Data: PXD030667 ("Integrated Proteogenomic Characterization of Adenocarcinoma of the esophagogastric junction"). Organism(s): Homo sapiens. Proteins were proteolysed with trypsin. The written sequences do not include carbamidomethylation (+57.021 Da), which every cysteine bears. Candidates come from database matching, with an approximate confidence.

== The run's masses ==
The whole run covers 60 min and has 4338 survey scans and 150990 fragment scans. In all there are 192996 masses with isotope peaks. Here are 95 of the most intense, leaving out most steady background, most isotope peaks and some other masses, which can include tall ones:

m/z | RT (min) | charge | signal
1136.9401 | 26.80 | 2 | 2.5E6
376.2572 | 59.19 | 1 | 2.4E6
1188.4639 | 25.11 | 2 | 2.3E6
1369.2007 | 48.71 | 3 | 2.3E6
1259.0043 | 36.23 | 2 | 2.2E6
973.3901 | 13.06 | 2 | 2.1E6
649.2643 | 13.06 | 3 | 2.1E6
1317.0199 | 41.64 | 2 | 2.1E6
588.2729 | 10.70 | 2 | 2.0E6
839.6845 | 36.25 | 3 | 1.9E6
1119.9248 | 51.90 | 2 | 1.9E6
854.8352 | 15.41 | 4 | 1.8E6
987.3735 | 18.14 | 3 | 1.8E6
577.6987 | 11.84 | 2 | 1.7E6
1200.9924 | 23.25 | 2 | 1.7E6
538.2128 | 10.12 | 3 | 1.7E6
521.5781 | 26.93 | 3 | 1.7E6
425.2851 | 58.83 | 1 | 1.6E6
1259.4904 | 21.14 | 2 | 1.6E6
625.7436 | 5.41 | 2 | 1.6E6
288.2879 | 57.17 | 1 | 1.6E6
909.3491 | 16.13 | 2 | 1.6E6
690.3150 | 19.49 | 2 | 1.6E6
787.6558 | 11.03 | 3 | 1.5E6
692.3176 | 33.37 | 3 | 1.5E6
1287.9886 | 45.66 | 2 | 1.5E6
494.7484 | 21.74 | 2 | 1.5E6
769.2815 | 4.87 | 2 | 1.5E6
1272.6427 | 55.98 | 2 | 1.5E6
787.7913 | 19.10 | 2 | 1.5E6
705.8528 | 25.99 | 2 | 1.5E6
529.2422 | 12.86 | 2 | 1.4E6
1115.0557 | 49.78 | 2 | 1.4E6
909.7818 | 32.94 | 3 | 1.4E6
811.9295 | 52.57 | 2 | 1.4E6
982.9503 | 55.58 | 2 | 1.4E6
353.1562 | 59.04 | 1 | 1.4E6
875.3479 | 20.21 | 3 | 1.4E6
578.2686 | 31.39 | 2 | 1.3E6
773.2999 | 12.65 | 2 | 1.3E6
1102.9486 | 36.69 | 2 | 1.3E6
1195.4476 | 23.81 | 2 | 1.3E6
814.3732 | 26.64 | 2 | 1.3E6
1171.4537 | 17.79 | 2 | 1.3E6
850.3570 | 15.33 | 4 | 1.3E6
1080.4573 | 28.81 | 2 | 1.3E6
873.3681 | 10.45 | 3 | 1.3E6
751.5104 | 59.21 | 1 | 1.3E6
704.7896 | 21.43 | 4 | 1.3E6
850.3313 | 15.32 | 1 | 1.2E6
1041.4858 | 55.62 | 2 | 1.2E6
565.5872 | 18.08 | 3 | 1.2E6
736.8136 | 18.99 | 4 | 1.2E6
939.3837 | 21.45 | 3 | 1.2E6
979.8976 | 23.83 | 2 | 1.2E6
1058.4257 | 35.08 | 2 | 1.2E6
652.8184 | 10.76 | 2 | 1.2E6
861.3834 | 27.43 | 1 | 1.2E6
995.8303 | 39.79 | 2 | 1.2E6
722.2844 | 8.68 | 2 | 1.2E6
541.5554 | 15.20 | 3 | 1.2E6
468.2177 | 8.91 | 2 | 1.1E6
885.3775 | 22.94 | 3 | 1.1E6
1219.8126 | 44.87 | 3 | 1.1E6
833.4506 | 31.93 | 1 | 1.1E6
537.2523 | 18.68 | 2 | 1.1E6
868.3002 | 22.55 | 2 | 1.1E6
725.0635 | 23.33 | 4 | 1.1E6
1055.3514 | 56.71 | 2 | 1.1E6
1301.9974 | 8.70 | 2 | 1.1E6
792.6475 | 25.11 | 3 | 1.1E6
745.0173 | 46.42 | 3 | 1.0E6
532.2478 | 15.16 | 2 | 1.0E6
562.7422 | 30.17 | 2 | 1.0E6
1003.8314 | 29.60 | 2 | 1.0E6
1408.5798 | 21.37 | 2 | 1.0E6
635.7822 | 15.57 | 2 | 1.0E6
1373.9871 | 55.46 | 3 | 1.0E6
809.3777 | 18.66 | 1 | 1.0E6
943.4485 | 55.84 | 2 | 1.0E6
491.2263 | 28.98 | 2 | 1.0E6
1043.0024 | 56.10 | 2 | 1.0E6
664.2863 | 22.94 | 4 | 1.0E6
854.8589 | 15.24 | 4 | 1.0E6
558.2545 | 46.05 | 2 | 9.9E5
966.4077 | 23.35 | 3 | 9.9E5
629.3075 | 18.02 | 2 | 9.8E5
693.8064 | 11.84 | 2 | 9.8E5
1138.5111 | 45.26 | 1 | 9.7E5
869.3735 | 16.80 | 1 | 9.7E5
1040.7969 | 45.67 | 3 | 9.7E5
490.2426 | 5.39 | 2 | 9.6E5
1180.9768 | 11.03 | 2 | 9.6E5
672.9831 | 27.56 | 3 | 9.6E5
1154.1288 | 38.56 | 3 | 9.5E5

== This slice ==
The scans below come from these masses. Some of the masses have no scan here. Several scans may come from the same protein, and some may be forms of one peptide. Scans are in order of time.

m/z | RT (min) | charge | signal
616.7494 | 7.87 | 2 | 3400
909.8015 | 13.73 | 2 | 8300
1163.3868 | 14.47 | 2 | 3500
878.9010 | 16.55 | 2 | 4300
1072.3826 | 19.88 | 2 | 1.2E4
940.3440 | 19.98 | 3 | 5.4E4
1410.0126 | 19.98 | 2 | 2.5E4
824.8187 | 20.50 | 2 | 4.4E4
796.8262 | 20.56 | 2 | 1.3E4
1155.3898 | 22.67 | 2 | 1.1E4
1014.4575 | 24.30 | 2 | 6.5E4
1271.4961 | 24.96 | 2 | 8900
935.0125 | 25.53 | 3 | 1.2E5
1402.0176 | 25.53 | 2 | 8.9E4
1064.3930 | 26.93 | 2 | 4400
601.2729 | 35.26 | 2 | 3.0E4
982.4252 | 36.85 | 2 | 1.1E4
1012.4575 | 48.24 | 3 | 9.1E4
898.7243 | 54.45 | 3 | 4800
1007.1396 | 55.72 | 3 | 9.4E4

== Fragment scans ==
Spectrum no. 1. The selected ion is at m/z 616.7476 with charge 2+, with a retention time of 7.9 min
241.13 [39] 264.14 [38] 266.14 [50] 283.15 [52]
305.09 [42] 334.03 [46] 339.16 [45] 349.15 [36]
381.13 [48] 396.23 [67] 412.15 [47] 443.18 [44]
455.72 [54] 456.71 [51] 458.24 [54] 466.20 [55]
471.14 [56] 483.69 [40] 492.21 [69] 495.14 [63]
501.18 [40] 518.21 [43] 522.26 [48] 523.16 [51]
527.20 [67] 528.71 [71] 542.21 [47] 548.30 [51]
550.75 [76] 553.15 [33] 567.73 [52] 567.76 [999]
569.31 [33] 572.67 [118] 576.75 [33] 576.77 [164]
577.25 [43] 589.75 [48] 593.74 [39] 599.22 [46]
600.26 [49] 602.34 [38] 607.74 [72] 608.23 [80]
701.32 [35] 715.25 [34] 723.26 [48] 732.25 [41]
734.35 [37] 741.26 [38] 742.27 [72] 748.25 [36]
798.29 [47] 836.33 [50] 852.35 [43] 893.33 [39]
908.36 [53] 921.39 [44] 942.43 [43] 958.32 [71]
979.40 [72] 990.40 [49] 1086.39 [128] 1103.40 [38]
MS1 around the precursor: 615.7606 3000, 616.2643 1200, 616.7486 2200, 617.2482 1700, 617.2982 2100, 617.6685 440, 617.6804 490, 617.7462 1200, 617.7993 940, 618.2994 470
ID: RGS(ph)LCSGCQK 0.99
Fragment matches: 283.15 = b3-H3PO4 | 305.09 = internal CSG | 381.13 = b3 | 396.23 = b4-H3PO4 | 492.21 = y4 | 501.18 = y8-H2O++ | 567.76 = precursor-H3PO4++ | 607.74 = precursor-H2O++ | 608.23 = precursor-NH3++ | 723.26 = b6-H2O | 741.26 = b6 | 798.29 = b7 | 852.35 = y7 | 921.39 = y8-H3PO4 | 958.32 = b8 | 1086.39 = b9

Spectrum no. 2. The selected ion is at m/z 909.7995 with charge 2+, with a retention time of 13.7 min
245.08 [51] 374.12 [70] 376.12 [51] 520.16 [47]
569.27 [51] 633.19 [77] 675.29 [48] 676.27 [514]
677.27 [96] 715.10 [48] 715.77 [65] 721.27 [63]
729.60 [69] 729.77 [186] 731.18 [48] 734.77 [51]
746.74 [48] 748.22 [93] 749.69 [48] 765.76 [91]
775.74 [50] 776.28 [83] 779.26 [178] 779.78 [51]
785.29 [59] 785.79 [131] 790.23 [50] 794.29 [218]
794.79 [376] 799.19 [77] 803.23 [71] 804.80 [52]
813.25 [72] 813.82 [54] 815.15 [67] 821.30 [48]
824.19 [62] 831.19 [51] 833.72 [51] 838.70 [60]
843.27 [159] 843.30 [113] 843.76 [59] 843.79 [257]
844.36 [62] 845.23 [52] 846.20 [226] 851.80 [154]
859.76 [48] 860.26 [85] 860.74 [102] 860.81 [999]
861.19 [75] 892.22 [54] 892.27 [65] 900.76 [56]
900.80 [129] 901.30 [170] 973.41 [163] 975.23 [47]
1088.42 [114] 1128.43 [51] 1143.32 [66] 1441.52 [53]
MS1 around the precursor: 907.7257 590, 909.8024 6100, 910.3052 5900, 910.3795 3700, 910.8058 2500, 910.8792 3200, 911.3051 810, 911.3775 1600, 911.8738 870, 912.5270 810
ID: TCEERPAEDGS(ph)DEED 0.99
Fragment matches: 245.08 = y2-H2O | 374.12 = y3-H2O | 520.16 = b4 | 633.19 = y6-H3PO4 | 676.27 = b5 | 729.77 = b13-H3PO4++ | 731.18 = y6 | 748.22 = y7-H3PO4 | 779.26 = y13++ | 794.29 = b14-H3PO4++ | 794.79 = b14-H3PO4++ isotope | 843.30 = b14++ | 844.36 = b7 | 846.20 = y7 | 860.81 = precursor-H3PO4++ | 900.80 = precursor-H2O++ | 901.30 = precursor-NH3++ | 973.41 = b8 | 975.23 = y8 | 1088.42 = b9 | 1128.43 = b10-NH3 | 1143.32 = y10

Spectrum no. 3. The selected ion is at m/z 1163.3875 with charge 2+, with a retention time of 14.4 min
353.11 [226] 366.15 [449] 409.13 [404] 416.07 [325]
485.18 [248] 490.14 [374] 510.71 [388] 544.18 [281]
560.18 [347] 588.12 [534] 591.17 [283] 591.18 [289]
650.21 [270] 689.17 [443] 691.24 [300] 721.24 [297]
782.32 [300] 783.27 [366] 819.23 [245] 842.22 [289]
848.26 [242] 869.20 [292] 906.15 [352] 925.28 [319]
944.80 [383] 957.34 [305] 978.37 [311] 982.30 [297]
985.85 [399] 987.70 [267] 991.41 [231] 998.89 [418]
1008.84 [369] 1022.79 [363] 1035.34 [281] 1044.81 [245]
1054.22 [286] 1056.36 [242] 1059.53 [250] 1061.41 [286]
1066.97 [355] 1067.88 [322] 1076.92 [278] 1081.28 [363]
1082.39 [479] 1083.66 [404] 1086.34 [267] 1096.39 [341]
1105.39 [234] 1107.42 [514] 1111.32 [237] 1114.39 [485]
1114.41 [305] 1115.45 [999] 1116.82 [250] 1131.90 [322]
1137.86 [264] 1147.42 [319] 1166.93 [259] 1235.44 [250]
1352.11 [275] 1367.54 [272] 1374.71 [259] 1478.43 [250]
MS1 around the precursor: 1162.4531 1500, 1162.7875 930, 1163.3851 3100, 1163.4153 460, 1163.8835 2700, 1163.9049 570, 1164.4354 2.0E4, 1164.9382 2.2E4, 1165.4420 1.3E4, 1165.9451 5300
ID: EEGEDSM(ox)AQEEKEETGDDS(ph)D 0.75; else EEGEDS(ph)M(ox)AQEEKEETGDDSD 0.10; else EEGEDSM(ox)AQEEKEET(ph)GDDSD 0.05
Fragment matches for the leading candidate: 416.07 = y3 | 490.14 = y5-H3PO4 | 560.18 = b5 | 588.12 = y5 | 591.18 = y6-H3PO4 | 689.17 = y6 | 1114.41 = precursor-H3PO4++ | 1235.44 = y11-H3PO4

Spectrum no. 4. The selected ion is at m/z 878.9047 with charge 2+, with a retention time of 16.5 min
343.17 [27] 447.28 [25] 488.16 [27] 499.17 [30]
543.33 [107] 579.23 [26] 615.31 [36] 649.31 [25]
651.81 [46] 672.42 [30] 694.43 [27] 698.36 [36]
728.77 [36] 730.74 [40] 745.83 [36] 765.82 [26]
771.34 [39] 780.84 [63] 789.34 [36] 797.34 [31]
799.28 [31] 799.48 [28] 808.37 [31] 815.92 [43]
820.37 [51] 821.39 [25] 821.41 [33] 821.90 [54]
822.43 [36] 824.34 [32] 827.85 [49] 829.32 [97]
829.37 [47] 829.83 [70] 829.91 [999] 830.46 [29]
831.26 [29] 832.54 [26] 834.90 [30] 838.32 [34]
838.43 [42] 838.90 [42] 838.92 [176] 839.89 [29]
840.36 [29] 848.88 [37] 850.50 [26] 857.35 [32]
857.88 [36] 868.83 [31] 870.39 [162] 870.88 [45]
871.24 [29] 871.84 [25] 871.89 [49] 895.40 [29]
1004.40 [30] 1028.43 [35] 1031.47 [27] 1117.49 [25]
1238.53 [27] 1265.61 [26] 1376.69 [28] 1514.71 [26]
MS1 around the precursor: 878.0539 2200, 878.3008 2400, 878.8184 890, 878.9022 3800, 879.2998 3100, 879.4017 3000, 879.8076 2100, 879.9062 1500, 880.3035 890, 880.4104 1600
ID: RGS(ph)LCSGCQKPITGR 0.35; else RGSLCS(ph)GCQKPITGR 0.25; else none of these 0.40
Fragment matches for the leading candidate: 543.33 = y5 | 799.48 = y7 | 829.91 = precursor-H3PO4++ | 870.39 = precursor-NH3++ | 1376.69 = y12

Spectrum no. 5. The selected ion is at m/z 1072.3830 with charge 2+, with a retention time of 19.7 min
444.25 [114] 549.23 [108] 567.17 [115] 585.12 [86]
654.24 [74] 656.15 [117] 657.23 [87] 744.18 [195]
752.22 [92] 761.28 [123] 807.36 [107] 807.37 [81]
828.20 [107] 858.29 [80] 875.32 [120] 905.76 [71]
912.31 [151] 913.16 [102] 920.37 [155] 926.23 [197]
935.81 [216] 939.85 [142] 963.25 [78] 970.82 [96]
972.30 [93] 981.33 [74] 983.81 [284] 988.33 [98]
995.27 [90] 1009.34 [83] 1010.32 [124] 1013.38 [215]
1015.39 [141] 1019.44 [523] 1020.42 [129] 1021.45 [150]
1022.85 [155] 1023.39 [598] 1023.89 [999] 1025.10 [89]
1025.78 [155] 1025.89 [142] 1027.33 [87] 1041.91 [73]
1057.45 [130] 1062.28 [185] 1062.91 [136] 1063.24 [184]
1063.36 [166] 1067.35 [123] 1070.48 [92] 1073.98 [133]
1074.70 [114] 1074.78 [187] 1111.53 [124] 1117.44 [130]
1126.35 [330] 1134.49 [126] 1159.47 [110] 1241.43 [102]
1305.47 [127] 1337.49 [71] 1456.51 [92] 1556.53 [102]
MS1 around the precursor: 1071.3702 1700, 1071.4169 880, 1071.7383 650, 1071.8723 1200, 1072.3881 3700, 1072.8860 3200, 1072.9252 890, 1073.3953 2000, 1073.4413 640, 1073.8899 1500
ID: PAEDGS(ph)DEEDPDSM(ox)EAPTR 0.90
Fragment matches: 444.25 = y4 | 654.24 = b7-H3PO4 | 752.22 = b7 | 807.36 = y7 | 912.31 = b9-H3PO4 | 988.33 = y17++ | 1019.44 = y9 | 1023.39 = precursor-H3PO4++ | 1023.89 = precursor-H3PO4++ isotope | 1027.33 = b10-H3PO4 | 1063.36 = precursor-H2O++ | 1117.44 = y10-NH3 | 1134.49 = y10

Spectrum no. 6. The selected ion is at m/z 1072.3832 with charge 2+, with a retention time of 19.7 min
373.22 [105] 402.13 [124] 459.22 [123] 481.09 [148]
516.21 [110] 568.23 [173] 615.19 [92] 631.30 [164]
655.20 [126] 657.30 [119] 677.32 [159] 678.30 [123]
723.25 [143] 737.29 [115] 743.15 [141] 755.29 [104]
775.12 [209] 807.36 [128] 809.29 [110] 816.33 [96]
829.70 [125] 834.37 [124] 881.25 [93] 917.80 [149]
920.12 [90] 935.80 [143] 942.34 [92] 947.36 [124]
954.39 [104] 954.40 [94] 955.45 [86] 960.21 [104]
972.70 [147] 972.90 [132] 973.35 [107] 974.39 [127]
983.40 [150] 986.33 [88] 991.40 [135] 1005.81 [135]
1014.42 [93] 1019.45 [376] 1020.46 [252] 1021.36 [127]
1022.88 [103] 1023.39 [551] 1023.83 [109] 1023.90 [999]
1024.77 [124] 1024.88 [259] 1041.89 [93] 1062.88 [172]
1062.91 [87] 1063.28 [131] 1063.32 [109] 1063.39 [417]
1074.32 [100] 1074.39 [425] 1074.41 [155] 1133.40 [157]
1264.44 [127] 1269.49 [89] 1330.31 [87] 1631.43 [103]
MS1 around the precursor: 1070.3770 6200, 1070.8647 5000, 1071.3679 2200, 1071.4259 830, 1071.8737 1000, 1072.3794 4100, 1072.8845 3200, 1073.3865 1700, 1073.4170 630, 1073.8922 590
ID: PAEDGS(ph)DEEDPDSM(ox)EAPTR 0.60; else none of these 0.40
Fragment matches: 373.22 = y3 | 807.36 = y7 | 881.25 = b8 | 955.45 = y9-CH4SO | 1019.45 = y9 | 1023.39 = precursor-H3PO4++ | 1023.90 = precursor-H3PO4++ isotope | 1063.39 = precursor-H2O++

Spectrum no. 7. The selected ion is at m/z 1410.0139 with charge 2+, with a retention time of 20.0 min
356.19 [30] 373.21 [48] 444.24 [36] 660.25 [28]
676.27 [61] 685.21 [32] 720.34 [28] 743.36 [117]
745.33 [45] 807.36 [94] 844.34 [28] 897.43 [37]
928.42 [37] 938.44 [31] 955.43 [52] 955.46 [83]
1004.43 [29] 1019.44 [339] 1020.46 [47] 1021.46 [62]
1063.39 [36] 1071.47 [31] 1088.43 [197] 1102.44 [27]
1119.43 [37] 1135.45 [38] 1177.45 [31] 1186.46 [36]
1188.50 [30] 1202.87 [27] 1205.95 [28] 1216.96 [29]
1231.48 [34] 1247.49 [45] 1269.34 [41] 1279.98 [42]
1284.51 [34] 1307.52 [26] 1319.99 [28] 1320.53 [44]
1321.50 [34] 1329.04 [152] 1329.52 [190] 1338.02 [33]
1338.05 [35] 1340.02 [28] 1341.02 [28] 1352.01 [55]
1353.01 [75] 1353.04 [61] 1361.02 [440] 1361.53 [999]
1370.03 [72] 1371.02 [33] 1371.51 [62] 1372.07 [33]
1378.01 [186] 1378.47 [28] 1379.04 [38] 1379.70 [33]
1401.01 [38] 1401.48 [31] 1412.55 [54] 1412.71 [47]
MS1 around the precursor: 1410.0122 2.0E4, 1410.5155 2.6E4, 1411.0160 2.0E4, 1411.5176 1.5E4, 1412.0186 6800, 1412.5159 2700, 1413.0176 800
Relative to scan 2, this peptide measures about 1000.43 Da heavier. Shared peaks include scan 2's b5, b7 and b9.
ID: TCEERPAEDGS(ph)DEEDPDSM(ox)EAPTR 0.90
Fragment matches: 356.19 = y3-NH3 | 373.21 = y3 | 676.27 = b5 | 720.34 = y6 | 743.36 = y7-CH4SO | 807.36 = y7 | 844.34 = b7 | 1019.44 = y9 | 1063.39 = y19-H2O++ | 1088.43 = b9 | 1205.95 = y21-H2O++ | 1329.52 = b12-H3PO4 | 1361.02 = precursor-H3PO4++ | 1361.53 = precursor-H3PO4++ isotope | 1378.01 = precursor-CH4SO++ | 1401.01 = precursor-H2O++ | 1401.48 = precursor-NH3++

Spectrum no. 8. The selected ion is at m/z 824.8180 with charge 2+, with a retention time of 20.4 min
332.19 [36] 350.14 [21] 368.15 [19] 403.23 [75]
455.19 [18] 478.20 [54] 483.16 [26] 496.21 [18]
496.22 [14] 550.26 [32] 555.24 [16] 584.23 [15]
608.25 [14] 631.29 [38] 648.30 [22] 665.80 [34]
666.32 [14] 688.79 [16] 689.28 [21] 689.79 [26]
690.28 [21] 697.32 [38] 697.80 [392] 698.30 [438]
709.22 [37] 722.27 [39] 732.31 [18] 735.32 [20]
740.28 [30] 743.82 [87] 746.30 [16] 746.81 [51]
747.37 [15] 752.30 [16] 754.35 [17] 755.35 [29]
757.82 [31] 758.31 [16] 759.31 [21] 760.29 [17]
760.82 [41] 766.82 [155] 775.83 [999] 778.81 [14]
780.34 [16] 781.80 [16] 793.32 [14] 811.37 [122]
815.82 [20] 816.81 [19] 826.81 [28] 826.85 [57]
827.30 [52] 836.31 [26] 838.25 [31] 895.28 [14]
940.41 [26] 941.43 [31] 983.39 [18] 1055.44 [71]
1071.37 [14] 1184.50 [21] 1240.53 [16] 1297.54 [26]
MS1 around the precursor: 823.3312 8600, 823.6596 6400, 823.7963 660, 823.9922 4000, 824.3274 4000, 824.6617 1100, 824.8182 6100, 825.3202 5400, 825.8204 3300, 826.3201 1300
ID: SS(ph)PGGQDEGGFM(ox)AQGK 0.90; else S(ph)SPGGQDEGGFM(ox)AQGK 0.10
Fragment matches for the leading candidate: 332.19 = y3 | 368.15 = b5-H3PO4 | 403.23 = y4 | 455.19 = internal PGGQD | 496.22 = b6-H3PO4 | 550.26 = y5 | 584.23 = internal PGGQDE | 665.80 = y14-CH4SO++ | 688.79 = y14-H2O++ | 689.28 = y14-NH3++ | 697.32 = y6 | 697.80 = y14++ | 698.30 = y14++ isotope | 709.22 = b7 | 732.31 = y15-H3PO4++ | 740.28 = b8-H3PO4 | 747.37 = y8-CH4SO | 754.35 = y7 | 775.83 = precursor-H3PO4++ | 811.37 = y8 | 815.82 = precursor-H2O++ | 838.25 = b8 | 895.28 = b9 | 940.41 = y9 | 1055.44 = y10 | 1240.53 = y12 | 1297.54 = y13

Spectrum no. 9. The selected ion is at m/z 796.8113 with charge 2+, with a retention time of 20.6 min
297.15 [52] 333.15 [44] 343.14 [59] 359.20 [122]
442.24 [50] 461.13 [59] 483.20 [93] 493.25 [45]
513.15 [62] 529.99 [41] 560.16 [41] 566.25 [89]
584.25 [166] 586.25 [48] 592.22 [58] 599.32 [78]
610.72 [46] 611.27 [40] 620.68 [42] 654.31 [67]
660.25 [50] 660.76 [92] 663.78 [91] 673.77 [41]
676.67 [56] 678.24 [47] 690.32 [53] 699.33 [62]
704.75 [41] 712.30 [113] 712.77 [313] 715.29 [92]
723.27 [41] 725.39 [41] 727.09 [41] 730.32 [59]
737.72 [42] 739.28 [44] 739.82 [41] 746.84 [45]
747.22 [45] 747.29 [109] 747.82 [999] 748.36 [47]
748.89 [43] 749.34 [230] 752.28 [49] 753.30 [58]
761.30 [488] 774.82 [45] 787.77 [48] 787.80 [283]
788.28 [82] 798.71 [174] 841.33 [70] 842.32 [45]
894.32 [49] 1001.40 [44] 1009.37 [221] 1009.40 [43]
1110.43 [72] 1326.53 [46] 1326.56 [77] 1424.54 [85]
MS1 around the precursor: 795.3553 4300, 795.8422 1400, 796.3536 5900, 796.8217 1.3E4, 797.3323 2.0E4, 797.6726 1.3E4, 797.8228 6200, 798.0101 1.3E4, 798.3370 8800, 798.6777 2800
ID: APPGCTPCPES(ph)PSR 0.90
Fragment matches: 359.20 = y3 | 483.20 = b5 | 566.25 = b6-H2O | 584.25 = b6 | 654.31 = y6-H3PO4 | 663.78 = y12-H3PO4++ | 712.30 = y13-H3PO4++ | 712.77 = y12++ | 747.82 = precursor-H3PO4++ | 752.28 = y13-H2O++ | 761.30 = y13++ | 787.80 = precursor-H2O++ | 841.33 = b8 | 894.32 = y7-H2O | 1009.37 = y8 | 1110.43 = y9 | 1326.56 = y12-H3PO4 | 1424.54 = y12

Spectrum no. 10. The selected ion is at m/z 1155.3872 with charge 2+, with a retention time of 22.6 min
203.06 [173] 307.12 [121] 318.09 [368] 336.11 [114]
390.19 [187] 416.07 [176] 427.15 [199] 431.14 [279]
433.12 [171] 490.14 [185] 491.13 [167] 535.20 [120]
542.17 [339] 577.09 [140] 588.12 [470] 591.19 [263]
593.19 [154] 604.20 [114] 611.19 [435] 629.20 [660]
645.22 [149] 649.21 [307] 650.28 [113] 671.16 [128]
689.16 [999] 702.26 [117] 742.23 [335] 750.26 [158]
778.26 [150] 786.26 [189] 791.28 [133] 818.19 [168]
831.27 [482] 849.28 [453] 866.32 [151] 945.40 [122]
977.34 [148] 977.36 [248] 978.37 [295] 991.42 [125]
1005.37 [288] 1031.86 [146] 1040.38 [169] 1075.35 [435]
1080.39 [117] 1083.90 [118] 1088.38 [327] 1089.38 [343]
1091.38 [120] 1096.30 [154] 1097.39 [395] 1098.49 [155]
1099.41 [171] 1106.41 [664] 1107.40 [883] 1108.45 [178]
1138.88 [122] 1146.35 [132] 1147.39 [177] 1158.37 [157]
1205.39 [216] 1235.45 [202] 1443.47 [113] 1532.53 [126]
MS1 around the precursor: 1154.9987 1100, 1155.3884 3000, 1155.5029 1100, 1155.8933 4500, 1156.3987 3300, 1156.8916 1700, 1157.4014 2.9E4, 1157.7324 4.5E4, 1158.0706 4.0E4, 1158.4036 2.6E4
ID: EEGEDSMAQEEKEETGDDS(ph)D 0.99
Fragment matches: 203.06 = y2-H3PO4 | 318.09 = y3-H3PO4 | 416.07 = y3 | 427.15 = b4-H2O | 431.14 = internal EGED | 433.12 = y4-H3PO4 | 490.14 = y5-H3PO4 | 542.17 = b5-H2O | 588.12 = y5 | 591.19 = y6-H3PO4 | 629.20 = b6-H2O | 671.16 = y6-H2O | 689.16 = y6 | 750.26 = a7 | 778.26 = b7 | 831.27 = b8-H2O | 849.28 = b8 | 977.34 = b9 | 977.36 = y9-H3PO4 | 978.37 = y9-H3PO4 isotope | 1005.37 = b18++ | 1075.35 = y9 | 1088.38 = b10-H2O | 1089.38 = b10-NH3 | 1106.41 = b10 | 1235.45 = b11 | 1443.47 = y12-H2O | 1532.53 = y13

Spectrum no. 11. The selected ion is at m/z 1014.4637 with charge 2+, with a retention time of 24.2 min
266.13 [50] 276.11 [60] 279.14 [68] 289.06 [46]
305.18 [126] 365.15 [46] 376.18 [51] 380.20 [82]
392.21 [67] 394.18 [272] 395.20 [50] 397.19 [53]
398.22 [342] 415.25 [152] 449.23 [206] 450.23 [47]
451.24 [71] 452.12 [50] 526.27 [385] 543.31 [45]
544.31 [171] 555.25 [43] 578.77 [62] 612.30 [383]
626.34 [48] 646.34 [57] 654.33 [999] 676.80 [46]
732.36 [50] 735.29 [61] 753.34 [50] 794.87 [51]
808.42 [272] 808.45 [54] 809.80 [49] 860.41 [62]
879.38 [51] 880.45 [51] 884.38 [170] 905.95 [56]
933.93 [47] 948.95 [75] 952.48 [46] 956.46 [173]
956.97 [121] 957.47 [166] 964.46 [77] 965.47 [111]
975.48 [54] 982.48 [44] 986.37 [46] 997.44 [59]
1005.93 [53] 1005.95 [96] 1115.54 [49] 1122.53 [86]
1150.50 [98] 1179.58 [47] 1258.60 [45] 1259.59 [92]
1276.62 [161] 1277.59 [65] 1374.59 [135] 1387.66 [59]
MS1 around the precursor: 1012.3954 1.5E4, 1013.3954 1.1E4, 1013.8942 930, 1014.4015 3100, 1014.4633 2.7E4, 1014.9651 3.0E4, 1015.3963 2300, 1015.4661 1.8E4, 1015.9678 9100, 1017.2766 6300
ID: FIHQQPQS(ph)SSPVYGSSAK 0.55; else FIHQQPQSSS(ph)PVYGSSAK 0.30; else FIHQQPQSS(ph)SPVYGSSAK 0.10
Fragment matches for the leading candidate: 380.20 = b3-H2O | 392.21 = y4 | 394.18 = internal HQQ | 398.22 = b3 | 449.23 = y5 | 526.27 = b4 | 612.30 = y6 | 626.34 = a5 | 654.33 = b5 | 808.42 = y8 | 884.38 = y16++ | 964.46 = y10-H2O | 965.47 = precursor-H3PO4++ | 982.48 = y10 | 1005.95 = precursor-NH3++ | 1122.53 = b10-H3PO4 | 1276.62 = y13-H3PO4 | 1374.59 = y13

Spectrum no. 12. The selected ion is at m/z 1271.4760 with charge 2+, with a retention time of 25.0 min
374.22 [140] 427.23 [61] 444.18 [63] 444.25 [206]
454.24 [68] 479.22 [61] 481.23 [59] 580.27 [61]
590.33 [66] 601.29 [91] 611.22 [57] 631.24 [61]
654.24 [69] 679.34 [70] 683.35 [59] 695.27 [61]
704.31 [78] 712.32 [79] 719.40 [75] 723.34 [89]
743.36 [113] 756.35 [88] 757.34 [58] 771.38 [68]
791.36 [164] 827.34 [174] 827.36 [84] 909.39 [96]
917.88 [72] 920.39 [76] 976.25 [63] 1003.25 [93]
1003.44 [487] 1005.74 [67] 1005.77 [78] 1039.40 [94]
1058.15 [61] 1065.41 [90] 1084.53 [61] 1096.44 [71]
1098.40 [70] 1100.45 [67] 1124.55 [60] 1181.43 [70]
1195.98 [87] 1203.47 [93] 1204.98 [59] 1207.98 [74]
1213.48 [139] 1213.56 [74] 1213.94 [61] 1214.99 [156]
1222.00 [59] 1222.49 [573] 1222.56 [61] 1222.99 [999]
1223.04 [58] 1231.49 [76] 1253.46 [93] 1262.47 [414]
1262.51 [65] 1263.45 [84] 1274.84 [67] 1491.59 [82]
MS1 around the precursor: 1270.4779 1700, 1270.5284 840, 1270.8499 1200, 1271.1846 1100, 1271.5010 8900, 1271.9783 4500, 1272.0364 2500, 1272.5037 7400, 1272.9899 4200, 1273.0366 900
ID: EERPAEDGS(ph)DEEDPDSMEAPTR 0.90
Fragment matches: 427.23 = y4-NH3 | 444.25 = y4 | 454.24 = internal ERPA | 631.24 = internal PDSMEA | 712.32 = b6 | 791.36 = y7 | 827.36 = b7 | 1003.44 = y9 | 1100.45 = y10-H2O | 1222.49 = precursor-H3PO4++ | 1222.99 = precursor-H3PO4++ isotope | 1262.47 = precursor-H2O++ | 1491.59 = y13

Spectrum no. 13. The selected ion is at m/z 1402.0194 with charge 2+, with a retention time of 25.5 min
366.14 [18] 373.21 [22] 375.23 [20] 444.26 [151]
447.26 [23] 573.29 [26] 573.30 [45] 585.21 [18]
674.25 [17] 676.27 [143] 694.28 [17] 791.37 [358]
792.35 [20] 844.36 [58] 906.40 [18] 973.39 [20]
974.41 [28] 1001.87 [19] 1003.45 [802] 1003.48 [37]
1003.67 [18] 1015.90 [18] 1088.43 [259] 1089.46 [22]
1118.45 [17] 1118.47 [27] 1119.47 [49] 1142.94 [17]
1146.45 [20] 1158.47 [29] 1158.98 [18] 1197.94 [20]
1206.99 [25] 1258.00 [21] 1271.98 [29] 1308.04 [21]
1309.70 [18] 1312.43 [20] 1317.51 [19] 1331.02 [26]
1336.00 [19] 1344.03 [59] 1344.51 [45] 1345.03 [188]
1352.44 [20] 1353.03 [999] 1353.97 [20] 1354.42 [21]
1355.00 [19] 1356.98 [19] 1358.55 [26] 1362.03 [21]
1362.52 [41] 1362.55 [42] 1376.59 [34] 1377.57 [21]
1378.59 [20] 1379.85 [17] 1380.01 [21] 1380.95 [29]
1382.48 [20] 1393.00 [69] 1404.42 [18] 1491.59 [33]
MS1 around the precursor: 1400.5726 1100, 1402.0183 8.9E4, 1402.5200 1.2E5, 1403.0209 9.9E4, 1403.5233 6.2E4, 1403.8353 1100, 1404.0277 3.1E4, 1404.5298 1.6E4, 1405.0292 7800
Compared with scan 7, this peptide measures about 15.99 Da lighter. Shared peaks include that scan's b5, b7, b9 and y3. Shifted by that mass: that scan's y7 to 791.37, y9 to 1003.45.
ID: TCEERPAEDGS(ph)DEEDPDSMEAPTR 0.99
Fragment matches: 373.21 = y3 | 444.26 = y4 | 573.30 = y5 | 676.27 = b5 | 791.37 = y7 | 844.36 = b7 | 906.40 = y8 | 973.39 = b8 | 1003.45 = y9 | 1088.43 = b9 | 1118.47 = y10 | 1197.94 = y21-H2O++ | 1312.43 = b11 | 1353.03 = precursor-H3PO4++ | 1358.55 = y12-H2O | 1376.59 = y12 | 1393.00 = precursor-H2O++ | 1491.59 = y13

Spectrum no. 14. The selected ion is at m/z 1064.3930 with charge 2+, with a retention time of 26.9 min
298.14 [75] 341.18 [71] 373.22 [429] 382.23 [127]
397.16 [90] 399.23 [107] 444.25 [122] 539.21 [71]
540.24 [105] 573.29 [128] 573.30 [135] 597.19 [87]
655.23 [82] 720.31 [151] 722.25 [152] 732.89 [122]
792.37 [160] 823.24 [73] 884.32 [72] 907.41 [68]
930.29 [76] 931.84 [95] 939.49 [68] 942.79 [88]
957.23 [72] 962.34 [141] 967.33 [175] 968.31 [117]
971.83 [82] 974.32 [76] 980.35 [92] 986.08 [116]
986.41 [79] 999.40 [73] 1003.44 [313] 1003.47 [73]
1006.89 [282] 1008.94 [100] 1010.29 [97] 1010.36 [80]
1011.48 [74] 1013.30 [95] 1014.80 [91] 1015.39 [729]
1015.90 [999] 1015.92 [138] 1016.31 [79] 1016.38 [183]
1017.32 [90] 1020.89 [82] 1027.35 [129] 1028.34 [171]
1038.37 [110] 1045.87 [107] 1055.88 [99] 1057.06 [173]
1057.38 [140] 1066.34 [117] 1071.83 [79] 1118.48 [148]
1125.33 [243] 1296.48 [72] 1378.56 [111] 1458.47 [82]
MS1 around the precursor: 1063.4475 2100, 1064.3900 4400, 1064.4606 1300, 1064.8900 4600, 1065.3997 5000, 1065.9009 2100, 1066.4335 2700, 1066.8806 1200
Relative to scan 5, the neutral mass is about 15.98 Da lighter. Recurring here: scan 5's y4. Moved by the same mass, divided by the ion's charge: that scan's y9 to 1003.44, y17++ to 980.35.
ID: PAEDGS(ph)DEEDPDSMEAPTR 0.90
Fragment matches: 298.14 = b3 | 373.22 = y3 | 444.25 = y4 | 539.21 = b6-H3PO4 | 573.30 = y5 | 971.83 = y17-NH3++ | 980.35 = y17++ | 986.41 = y9-NH3 | 1003.44 = y9 | 1010.29 = b9 | 1015.39 = precursor-H3PO4++ | 1015.90 = precursor-H3PO4++ isotope | 1027.35 = b10-H3PO4 | 1055.88 = precursor-NH3++ | 1118.48 = y10 | 1125.33 = b10

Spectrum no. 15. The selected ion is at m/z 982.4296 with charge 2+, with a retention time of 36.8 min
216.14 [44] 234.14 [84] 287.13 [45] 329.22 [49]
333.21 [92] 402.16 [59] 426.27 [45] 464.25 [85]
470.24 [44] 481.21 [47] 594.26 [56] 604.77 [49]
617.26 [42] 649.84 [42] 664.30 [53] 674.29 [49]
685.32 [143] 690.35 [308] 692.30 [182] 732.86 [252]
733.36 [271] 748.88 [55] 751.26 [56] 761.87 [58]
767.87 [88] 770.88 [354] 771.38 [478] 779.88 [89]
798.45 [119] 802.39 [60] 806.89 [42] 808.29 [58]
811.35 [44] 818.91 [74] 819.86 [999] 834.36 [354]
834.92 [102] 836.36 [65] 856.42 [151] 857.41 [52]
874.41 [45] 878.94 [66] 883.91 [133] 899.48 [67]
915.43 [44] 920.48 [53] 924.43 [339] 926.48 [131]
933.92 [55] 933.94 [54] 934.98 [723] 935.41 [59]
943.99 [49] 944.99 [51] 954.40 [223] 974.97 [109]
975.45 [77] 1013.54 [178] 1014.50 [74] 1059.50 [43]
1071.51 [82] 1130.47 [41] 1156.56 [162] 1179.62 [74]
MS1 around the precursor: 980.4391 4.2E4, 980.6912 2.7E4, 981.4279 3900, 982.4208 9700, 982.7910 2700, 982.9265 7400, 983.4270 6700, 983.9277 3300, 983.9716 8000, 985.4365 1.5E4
ID: TGSSS(ph)PPGGPPKPGSQLDSM 0.50; else TGSS(ph)SPPGGPPKPGSQLDSM 0.10; else none of these 0.40
Fragment matches for the leading candidate: 402.16 = b5-H3PO4 | 732.86 = y15++ | 733.36 = y15++ isotope | 751.26 = b8 | 808.29 = b9 | 834.36 = y8 | 1059.50 = y10 | 1130.47 = b12 | 1156.56 = y11

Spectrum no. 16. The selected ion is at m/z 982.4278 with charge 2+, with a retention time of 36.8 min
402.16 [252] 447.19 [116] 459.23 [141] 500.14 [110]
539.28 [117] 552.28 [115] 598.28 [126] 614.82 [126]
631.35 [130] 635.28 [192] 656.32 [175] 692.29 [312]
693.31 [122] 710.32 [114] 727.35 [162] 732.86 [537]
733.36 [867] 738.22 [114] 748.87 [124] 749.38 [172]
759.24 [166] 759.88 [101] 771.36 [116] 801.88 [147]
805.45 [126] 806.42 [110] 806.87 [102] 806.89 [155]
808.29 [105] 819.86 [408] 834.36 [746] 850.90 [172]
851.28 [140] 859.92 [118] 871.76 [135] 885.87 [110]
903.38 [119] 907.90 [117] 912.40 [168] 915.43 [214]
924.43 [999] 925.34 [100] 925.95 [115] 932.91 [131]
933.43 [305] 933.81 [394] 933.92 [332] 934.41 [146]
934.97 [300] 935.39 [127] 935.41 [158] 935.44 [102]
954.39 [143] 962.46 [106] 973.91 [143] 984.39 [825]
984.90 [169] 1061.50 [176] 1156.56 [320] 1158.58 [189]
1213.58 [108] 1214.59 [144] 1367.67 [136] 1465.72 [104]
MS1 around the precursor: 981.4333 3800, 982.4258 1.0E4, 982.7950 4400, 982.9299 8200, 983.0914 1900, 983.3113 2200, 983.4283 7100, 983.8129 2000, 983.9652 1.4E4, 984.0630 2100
ID: TGSSS(ph)PPGGPPKPGSQLDSM 0.55; else TGSS(ph)SPPGGPPKPGSQLDSM 0.20; else TGS(ph)SSPPGGPPKPGSQLDSM 0.10
Fragment matches for the leading candidate: 402.16 = b5-H3PO4 | 447.19 = y4-H2O | 500.14 = b5 | 598.28 = internal PGSQLD | 732.86 = y15++ | 733.36 = y15++ isotope | 806.87 = b17++ | 808.29 = b9 | 834.36 = y8 | 903.38 = y18++ | 907.90 = b19++ | 933.43 = precursor-H3PO4++ | 962.46 = y9 | 973.91 = precursor-NH3++ | 984.39 = b11-H2O | 1156.56 = y11 | 1213.58 = y12 | 1214.59 = y12 isotope | 1367.67 = y14

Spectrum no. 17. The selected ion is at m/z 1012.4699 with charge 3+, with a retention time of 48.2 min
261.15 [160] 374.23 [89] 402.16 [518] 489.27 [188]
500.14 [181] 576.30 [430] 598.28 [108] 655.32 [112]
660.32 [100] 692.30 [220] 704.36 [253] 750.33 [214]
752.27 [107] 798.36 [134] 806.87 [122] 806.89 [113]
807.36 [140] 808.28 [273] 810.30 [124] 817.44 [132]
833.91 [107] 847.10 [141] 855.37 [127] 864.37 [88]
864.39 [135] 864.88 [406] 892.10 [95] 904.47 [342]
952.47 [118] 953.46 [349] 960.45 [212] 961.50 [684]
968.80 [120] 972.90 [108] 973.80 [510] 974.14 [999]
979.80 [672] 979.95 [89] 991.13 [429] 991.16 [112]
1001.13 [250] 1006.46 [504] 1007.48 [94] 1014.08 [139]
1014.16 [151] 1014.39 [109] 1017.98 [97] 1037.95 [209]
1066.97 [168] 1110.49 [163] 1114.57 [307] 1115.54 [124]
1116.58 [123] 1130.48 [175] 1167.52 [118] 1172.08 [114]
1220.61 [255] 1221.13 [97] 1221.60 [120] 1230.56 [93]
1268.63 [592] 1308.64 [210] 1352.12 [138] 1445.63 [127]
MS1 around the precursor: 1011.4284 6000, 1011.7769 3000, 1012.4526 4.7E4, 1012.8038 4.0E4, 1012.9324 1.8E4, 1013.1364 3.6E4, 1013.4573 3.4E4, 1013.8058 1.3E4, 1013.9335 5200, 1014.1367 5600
ID: TGSSS(ph)PPGGPPKPGSQLDSM(ox)LGSLQSDLNK 0.50; else T(ph)GSSSPPGGPPKPGSQLDSM(ox)LGSLQSDLNK 0.25; else TGS(ph)SSPPGGPPKPGSQLDSM(ox)LGSLQSDLNK 0.15; else TGSS(ph)SPPGGPPKPGSQLDSM(ox)LGSLQSDLNK 0.10
Fragment matches for the leading candidate: 261.15 = y2 | 374.23 = y3 | 402.16 = b5-H3PO4 | 489.27 = y4 | 500.14 = b5 | 576.30 = y5 | 598.28 = internal PGSQLD | 704.36 = y6 | 750.33 = b16++ | 798.36 = b17-NH3++ | 806.87 = b17++ | 807.36 = b10-H3PO4 | 808.28 = b9 | 817.44 = y7 | 855.37 = b18-H2O++ | 864.39 = b18++ | 904.47 = y8 | 953.46 = y18++ | 961.50 = y9 | 972.90 = b20-NH3++ | 979.80 = precursor-H3PO4+++ | 991.13 = precursor-CH4SO+++ | 1006.46 = precursor-H2O+++ | 1037.95 = b21++ | 1114.57 = y21++ | 1130.48 = b12 | 1221.60 = y11 | 1230.56 = b25++ | 1268.63 = y25++ | 1308.64 = y12 | 1352.12 = y26++

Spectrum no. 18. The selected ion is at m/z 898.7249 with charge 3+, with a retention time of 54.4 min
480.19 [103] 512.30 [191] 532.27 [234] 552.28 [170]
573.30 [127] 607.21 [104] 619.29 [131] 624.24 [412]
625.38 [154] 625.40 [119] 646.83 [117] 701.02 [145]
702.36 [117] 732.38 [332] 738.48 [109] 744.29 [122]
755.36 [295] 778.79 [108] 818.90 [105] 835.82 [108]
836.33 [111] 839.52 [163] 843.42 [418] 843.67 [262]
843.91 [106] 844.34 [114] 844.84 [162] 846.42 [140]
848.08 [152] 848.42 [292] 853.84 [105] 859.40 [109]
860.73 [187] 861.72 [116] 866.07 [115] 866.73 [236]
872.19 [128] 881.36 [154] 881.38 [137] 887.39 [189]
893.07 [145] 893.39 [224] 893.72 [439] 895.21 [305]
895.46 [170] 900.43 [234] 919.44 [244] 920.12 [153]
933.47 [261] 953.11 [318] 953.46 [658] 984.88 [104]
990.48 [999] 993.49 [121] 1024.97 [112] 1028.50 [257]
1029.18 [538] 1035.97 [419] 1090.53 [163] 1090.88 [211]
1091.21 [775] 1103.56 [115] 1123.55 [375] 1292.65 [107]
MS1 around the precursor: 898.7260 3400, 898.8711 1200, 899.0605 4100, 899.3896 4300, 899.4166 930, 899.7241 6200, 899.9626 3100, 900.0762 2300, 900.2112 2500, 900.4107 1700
ID: QKS(ph)AEPS(ph)PTVMSTSLGSNLSELDR 0.40; else QKS(ph)AEPSPTVMS(ph)TSLGSNLSELDR 0.25; else QKS(ph)AEPSPT(ph)VMSTSLGSNLSELDR 0.10; else QKS(ph)AEPSPTVMSTS(ph)LGSNLSELDR 0.05; else none of these 0.20
Fragment matches for the leading candidate: 532.27 = y4 | 552.28 = y10++ | 607.21 = b5-NH3 | 619.29 = y5 | 624.24 = b5 | 732.38 = y6 | 744.29 = b13-NH3++ | 755.36 = y14++ | 844.34 = b15-NH3++ | 844.84 = b15-NH3++ isotope | 846.42 = y7 | 866.07 = precursor-H3PO4+++ | 881.36 = b16++ | 893.07 = precursor-NH3+++ | 933.47 = y8 | 990.48 = y9 | 1035.97 = y19++ | 1103.56 = y10

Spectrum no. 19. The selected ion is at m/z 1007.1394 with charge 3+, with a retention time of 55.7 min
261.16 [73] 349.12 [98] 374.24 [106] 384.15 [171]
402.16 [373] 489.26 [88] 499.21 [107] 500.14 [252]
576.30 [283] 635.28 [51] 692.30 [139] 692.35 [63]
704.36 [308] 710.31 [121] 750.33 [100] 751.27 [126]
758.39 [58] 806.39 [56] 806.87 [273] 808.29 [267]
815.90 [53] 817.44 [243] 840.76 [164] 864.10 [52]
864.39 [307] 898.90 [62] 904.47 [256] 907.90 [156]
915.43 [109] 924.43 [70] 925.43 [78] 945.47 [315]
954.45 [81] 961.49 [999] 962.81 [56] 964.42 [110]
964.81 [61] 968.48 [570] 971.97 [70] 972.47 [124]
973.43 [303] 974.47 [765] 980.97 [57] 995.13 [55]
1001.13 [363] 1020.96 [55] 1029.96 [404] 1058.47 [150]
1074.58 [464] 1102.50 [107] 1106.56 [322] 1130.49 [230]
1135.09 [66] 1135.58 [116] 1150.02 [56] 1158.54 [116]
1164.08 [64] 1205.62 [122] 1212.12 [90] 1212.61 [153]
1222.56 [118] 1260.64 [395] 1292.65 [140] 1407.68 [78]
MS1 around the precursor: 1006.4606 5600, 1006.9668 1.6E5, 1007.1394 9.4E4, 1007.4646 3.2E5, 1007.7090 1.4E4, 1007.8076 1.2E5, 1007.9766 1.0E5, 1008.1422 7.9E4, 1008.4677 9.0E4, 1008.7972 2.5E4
ID: T(ph)GSSSPPGGPPKPGSQLDSMLGSLQSDLNK 0.35; else TGSSS(ph)PPGGPPKPGSQLDSMLGSLQSDLNK 0.35; else TGS(ph)SSPPGGPPKPGSQLDSMLGSLQSDLNK 0.15; else TGSS(ph)SPPGGPPKPGSQLDSMLGSLQSDLNK 0.10
Fragment matches for the leading candidate: 261.16 = y2 | 374.24 = y3 | 402.16 = b5-H3PO4 | 489.26 = y4 | 499.21 = b6-H3PO4 | 500.14 = b5 | 576.30 = y5 | 704.36 = y6 | 710.31 = b9-H3PO4 | 750.33 = b16++ | 751.27 = b8 | 806.87 = b17++ | 808.29 = b9 | 815.90 = y15-H2O++ | 817.44 = y7 | 864.39 = b18++ | 898.90 = b19-H2O++ | 904.47 = y8 | 907.90 = b19++ | 924.43 = b20-H3PO4++ | 945.47 = y18++ | 961.49 = y9 | 964.42 = b20-H2O++ | 973.43 = b20++ | 974.47 = precursor-H3PO4+++ | 980.97 = b21-H3PO4++ | 1001.13 = precursor-H2O+++ | 1020.96 = b21-H2O++ | 1029.96 = b21++ | 1058.47 = b22++ | 1074.58 = y10 | 1102.50 = a12 | 1106.56 = y21++ | 1130.49 = b12 | 1135.09 = y22++ | 1135.58 = y22++ isotope | 1150.02 = b24-NH3++ | 1158.54 = b24++ | 1205.62 = y11 | 1212.12 = y24++ | 1212.61 = y24++ isotope | 1222.56 = b25++ | 1260.64 = y25++ | 1292.65 = y12 | 1407.68 = y13

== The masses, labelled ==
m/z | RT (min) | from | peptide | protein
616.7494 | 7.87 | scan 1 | RGS(ph)LCSGCQK | PXN
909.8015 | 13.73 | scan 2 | TCEERPAEDGS(ph)DEED | WDR55
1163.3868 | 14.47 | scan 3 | EEGEDSM(ox)AQEEKEETGDDS(ph)D (site uncertain) | WDR55
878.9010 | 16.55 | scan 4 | RGS(ph)LCSGCQKPITGR (only a guess) | PXN, if the peptide is right
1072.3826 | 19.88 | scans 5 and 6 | PAEDGS(ph)DEEDPDSM(ox)EAPTR | WDR55
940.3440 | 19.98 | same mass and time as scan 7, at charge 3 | TCEERPAEDGS(ph)DEEDPDSM(ox)EAPTR | WDR55
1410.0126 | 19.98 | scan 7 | TCEERPAEDGS(ph)DEEDPDSM(ox)EAPTR | WDR55
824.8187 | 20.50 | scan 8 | SS(ph)PGGQDEGGFM(ox)AQGK (site uncertain) | PXN
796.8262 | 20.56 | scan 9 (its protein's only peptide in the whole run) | APPGCTPCPES(ph)PSR | LRATD1 (rests on one peptide)
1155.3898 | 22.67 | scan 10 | EEGEDSMAQEEKEETGDDS(ph)D | WDR55
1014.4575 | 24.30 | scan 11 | FIHQQPQS(ph)SSPVYGSSAK (site uncertain) | PXN
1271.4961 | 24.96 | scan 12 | EERPAEDGS(ph)DEEDPDSMEAPTR | WDR55
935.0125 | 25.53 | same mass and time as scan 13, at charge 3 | TCEERPAEDGS(ph)DEEDPDSMEAPTR | WDR55
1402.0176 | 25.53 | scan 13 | TCEERPAEDGS(ph)DEEDPDSMEAPTR | WDR55
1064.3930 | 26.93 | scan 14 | PAEDGS(ph)DEEDPDSMEAPTR | WDR55
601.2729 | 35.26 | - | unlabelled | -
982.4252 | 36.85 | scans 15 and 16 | TGSSS(ph)PPGGPPKPGSQLDSM (site uncertain) | PXN
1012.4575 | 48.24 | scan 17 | TGSSS(ph)PPGGPPKPGSQLDSM(ox)LGSLQSDLNK (site uncertain) | PXN
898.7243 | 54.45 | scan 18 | QKS(ph)AEPS(ph)PTVMSTSLGSNLSELDR (only a guess) | PXN, if the peptide is right
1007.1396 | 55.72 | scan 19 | T(ph)GSSSPPGGPPKPGSQLDSMLGSLQSDLNK (site uncertain) | PXN

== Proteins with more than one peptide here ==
- Scans 1, 8, 11, 16, 17 and 19: 5 peptides of Paxillin (PXN, P49023). These scans cover residues 76-93, 302-347 and 531-540 of its 591 residues. Scans 4, 15 and 18 may belong here too.
- Scans 2, 3, 5, 7, 10, 12, 13 and 14: 5 peptides of WD repeat-containing protein 55 (WDR55, Q9H6Y2). These scans cover residues 4-27 and 364-383 of its 383 residues. Scan 6 may belong here too.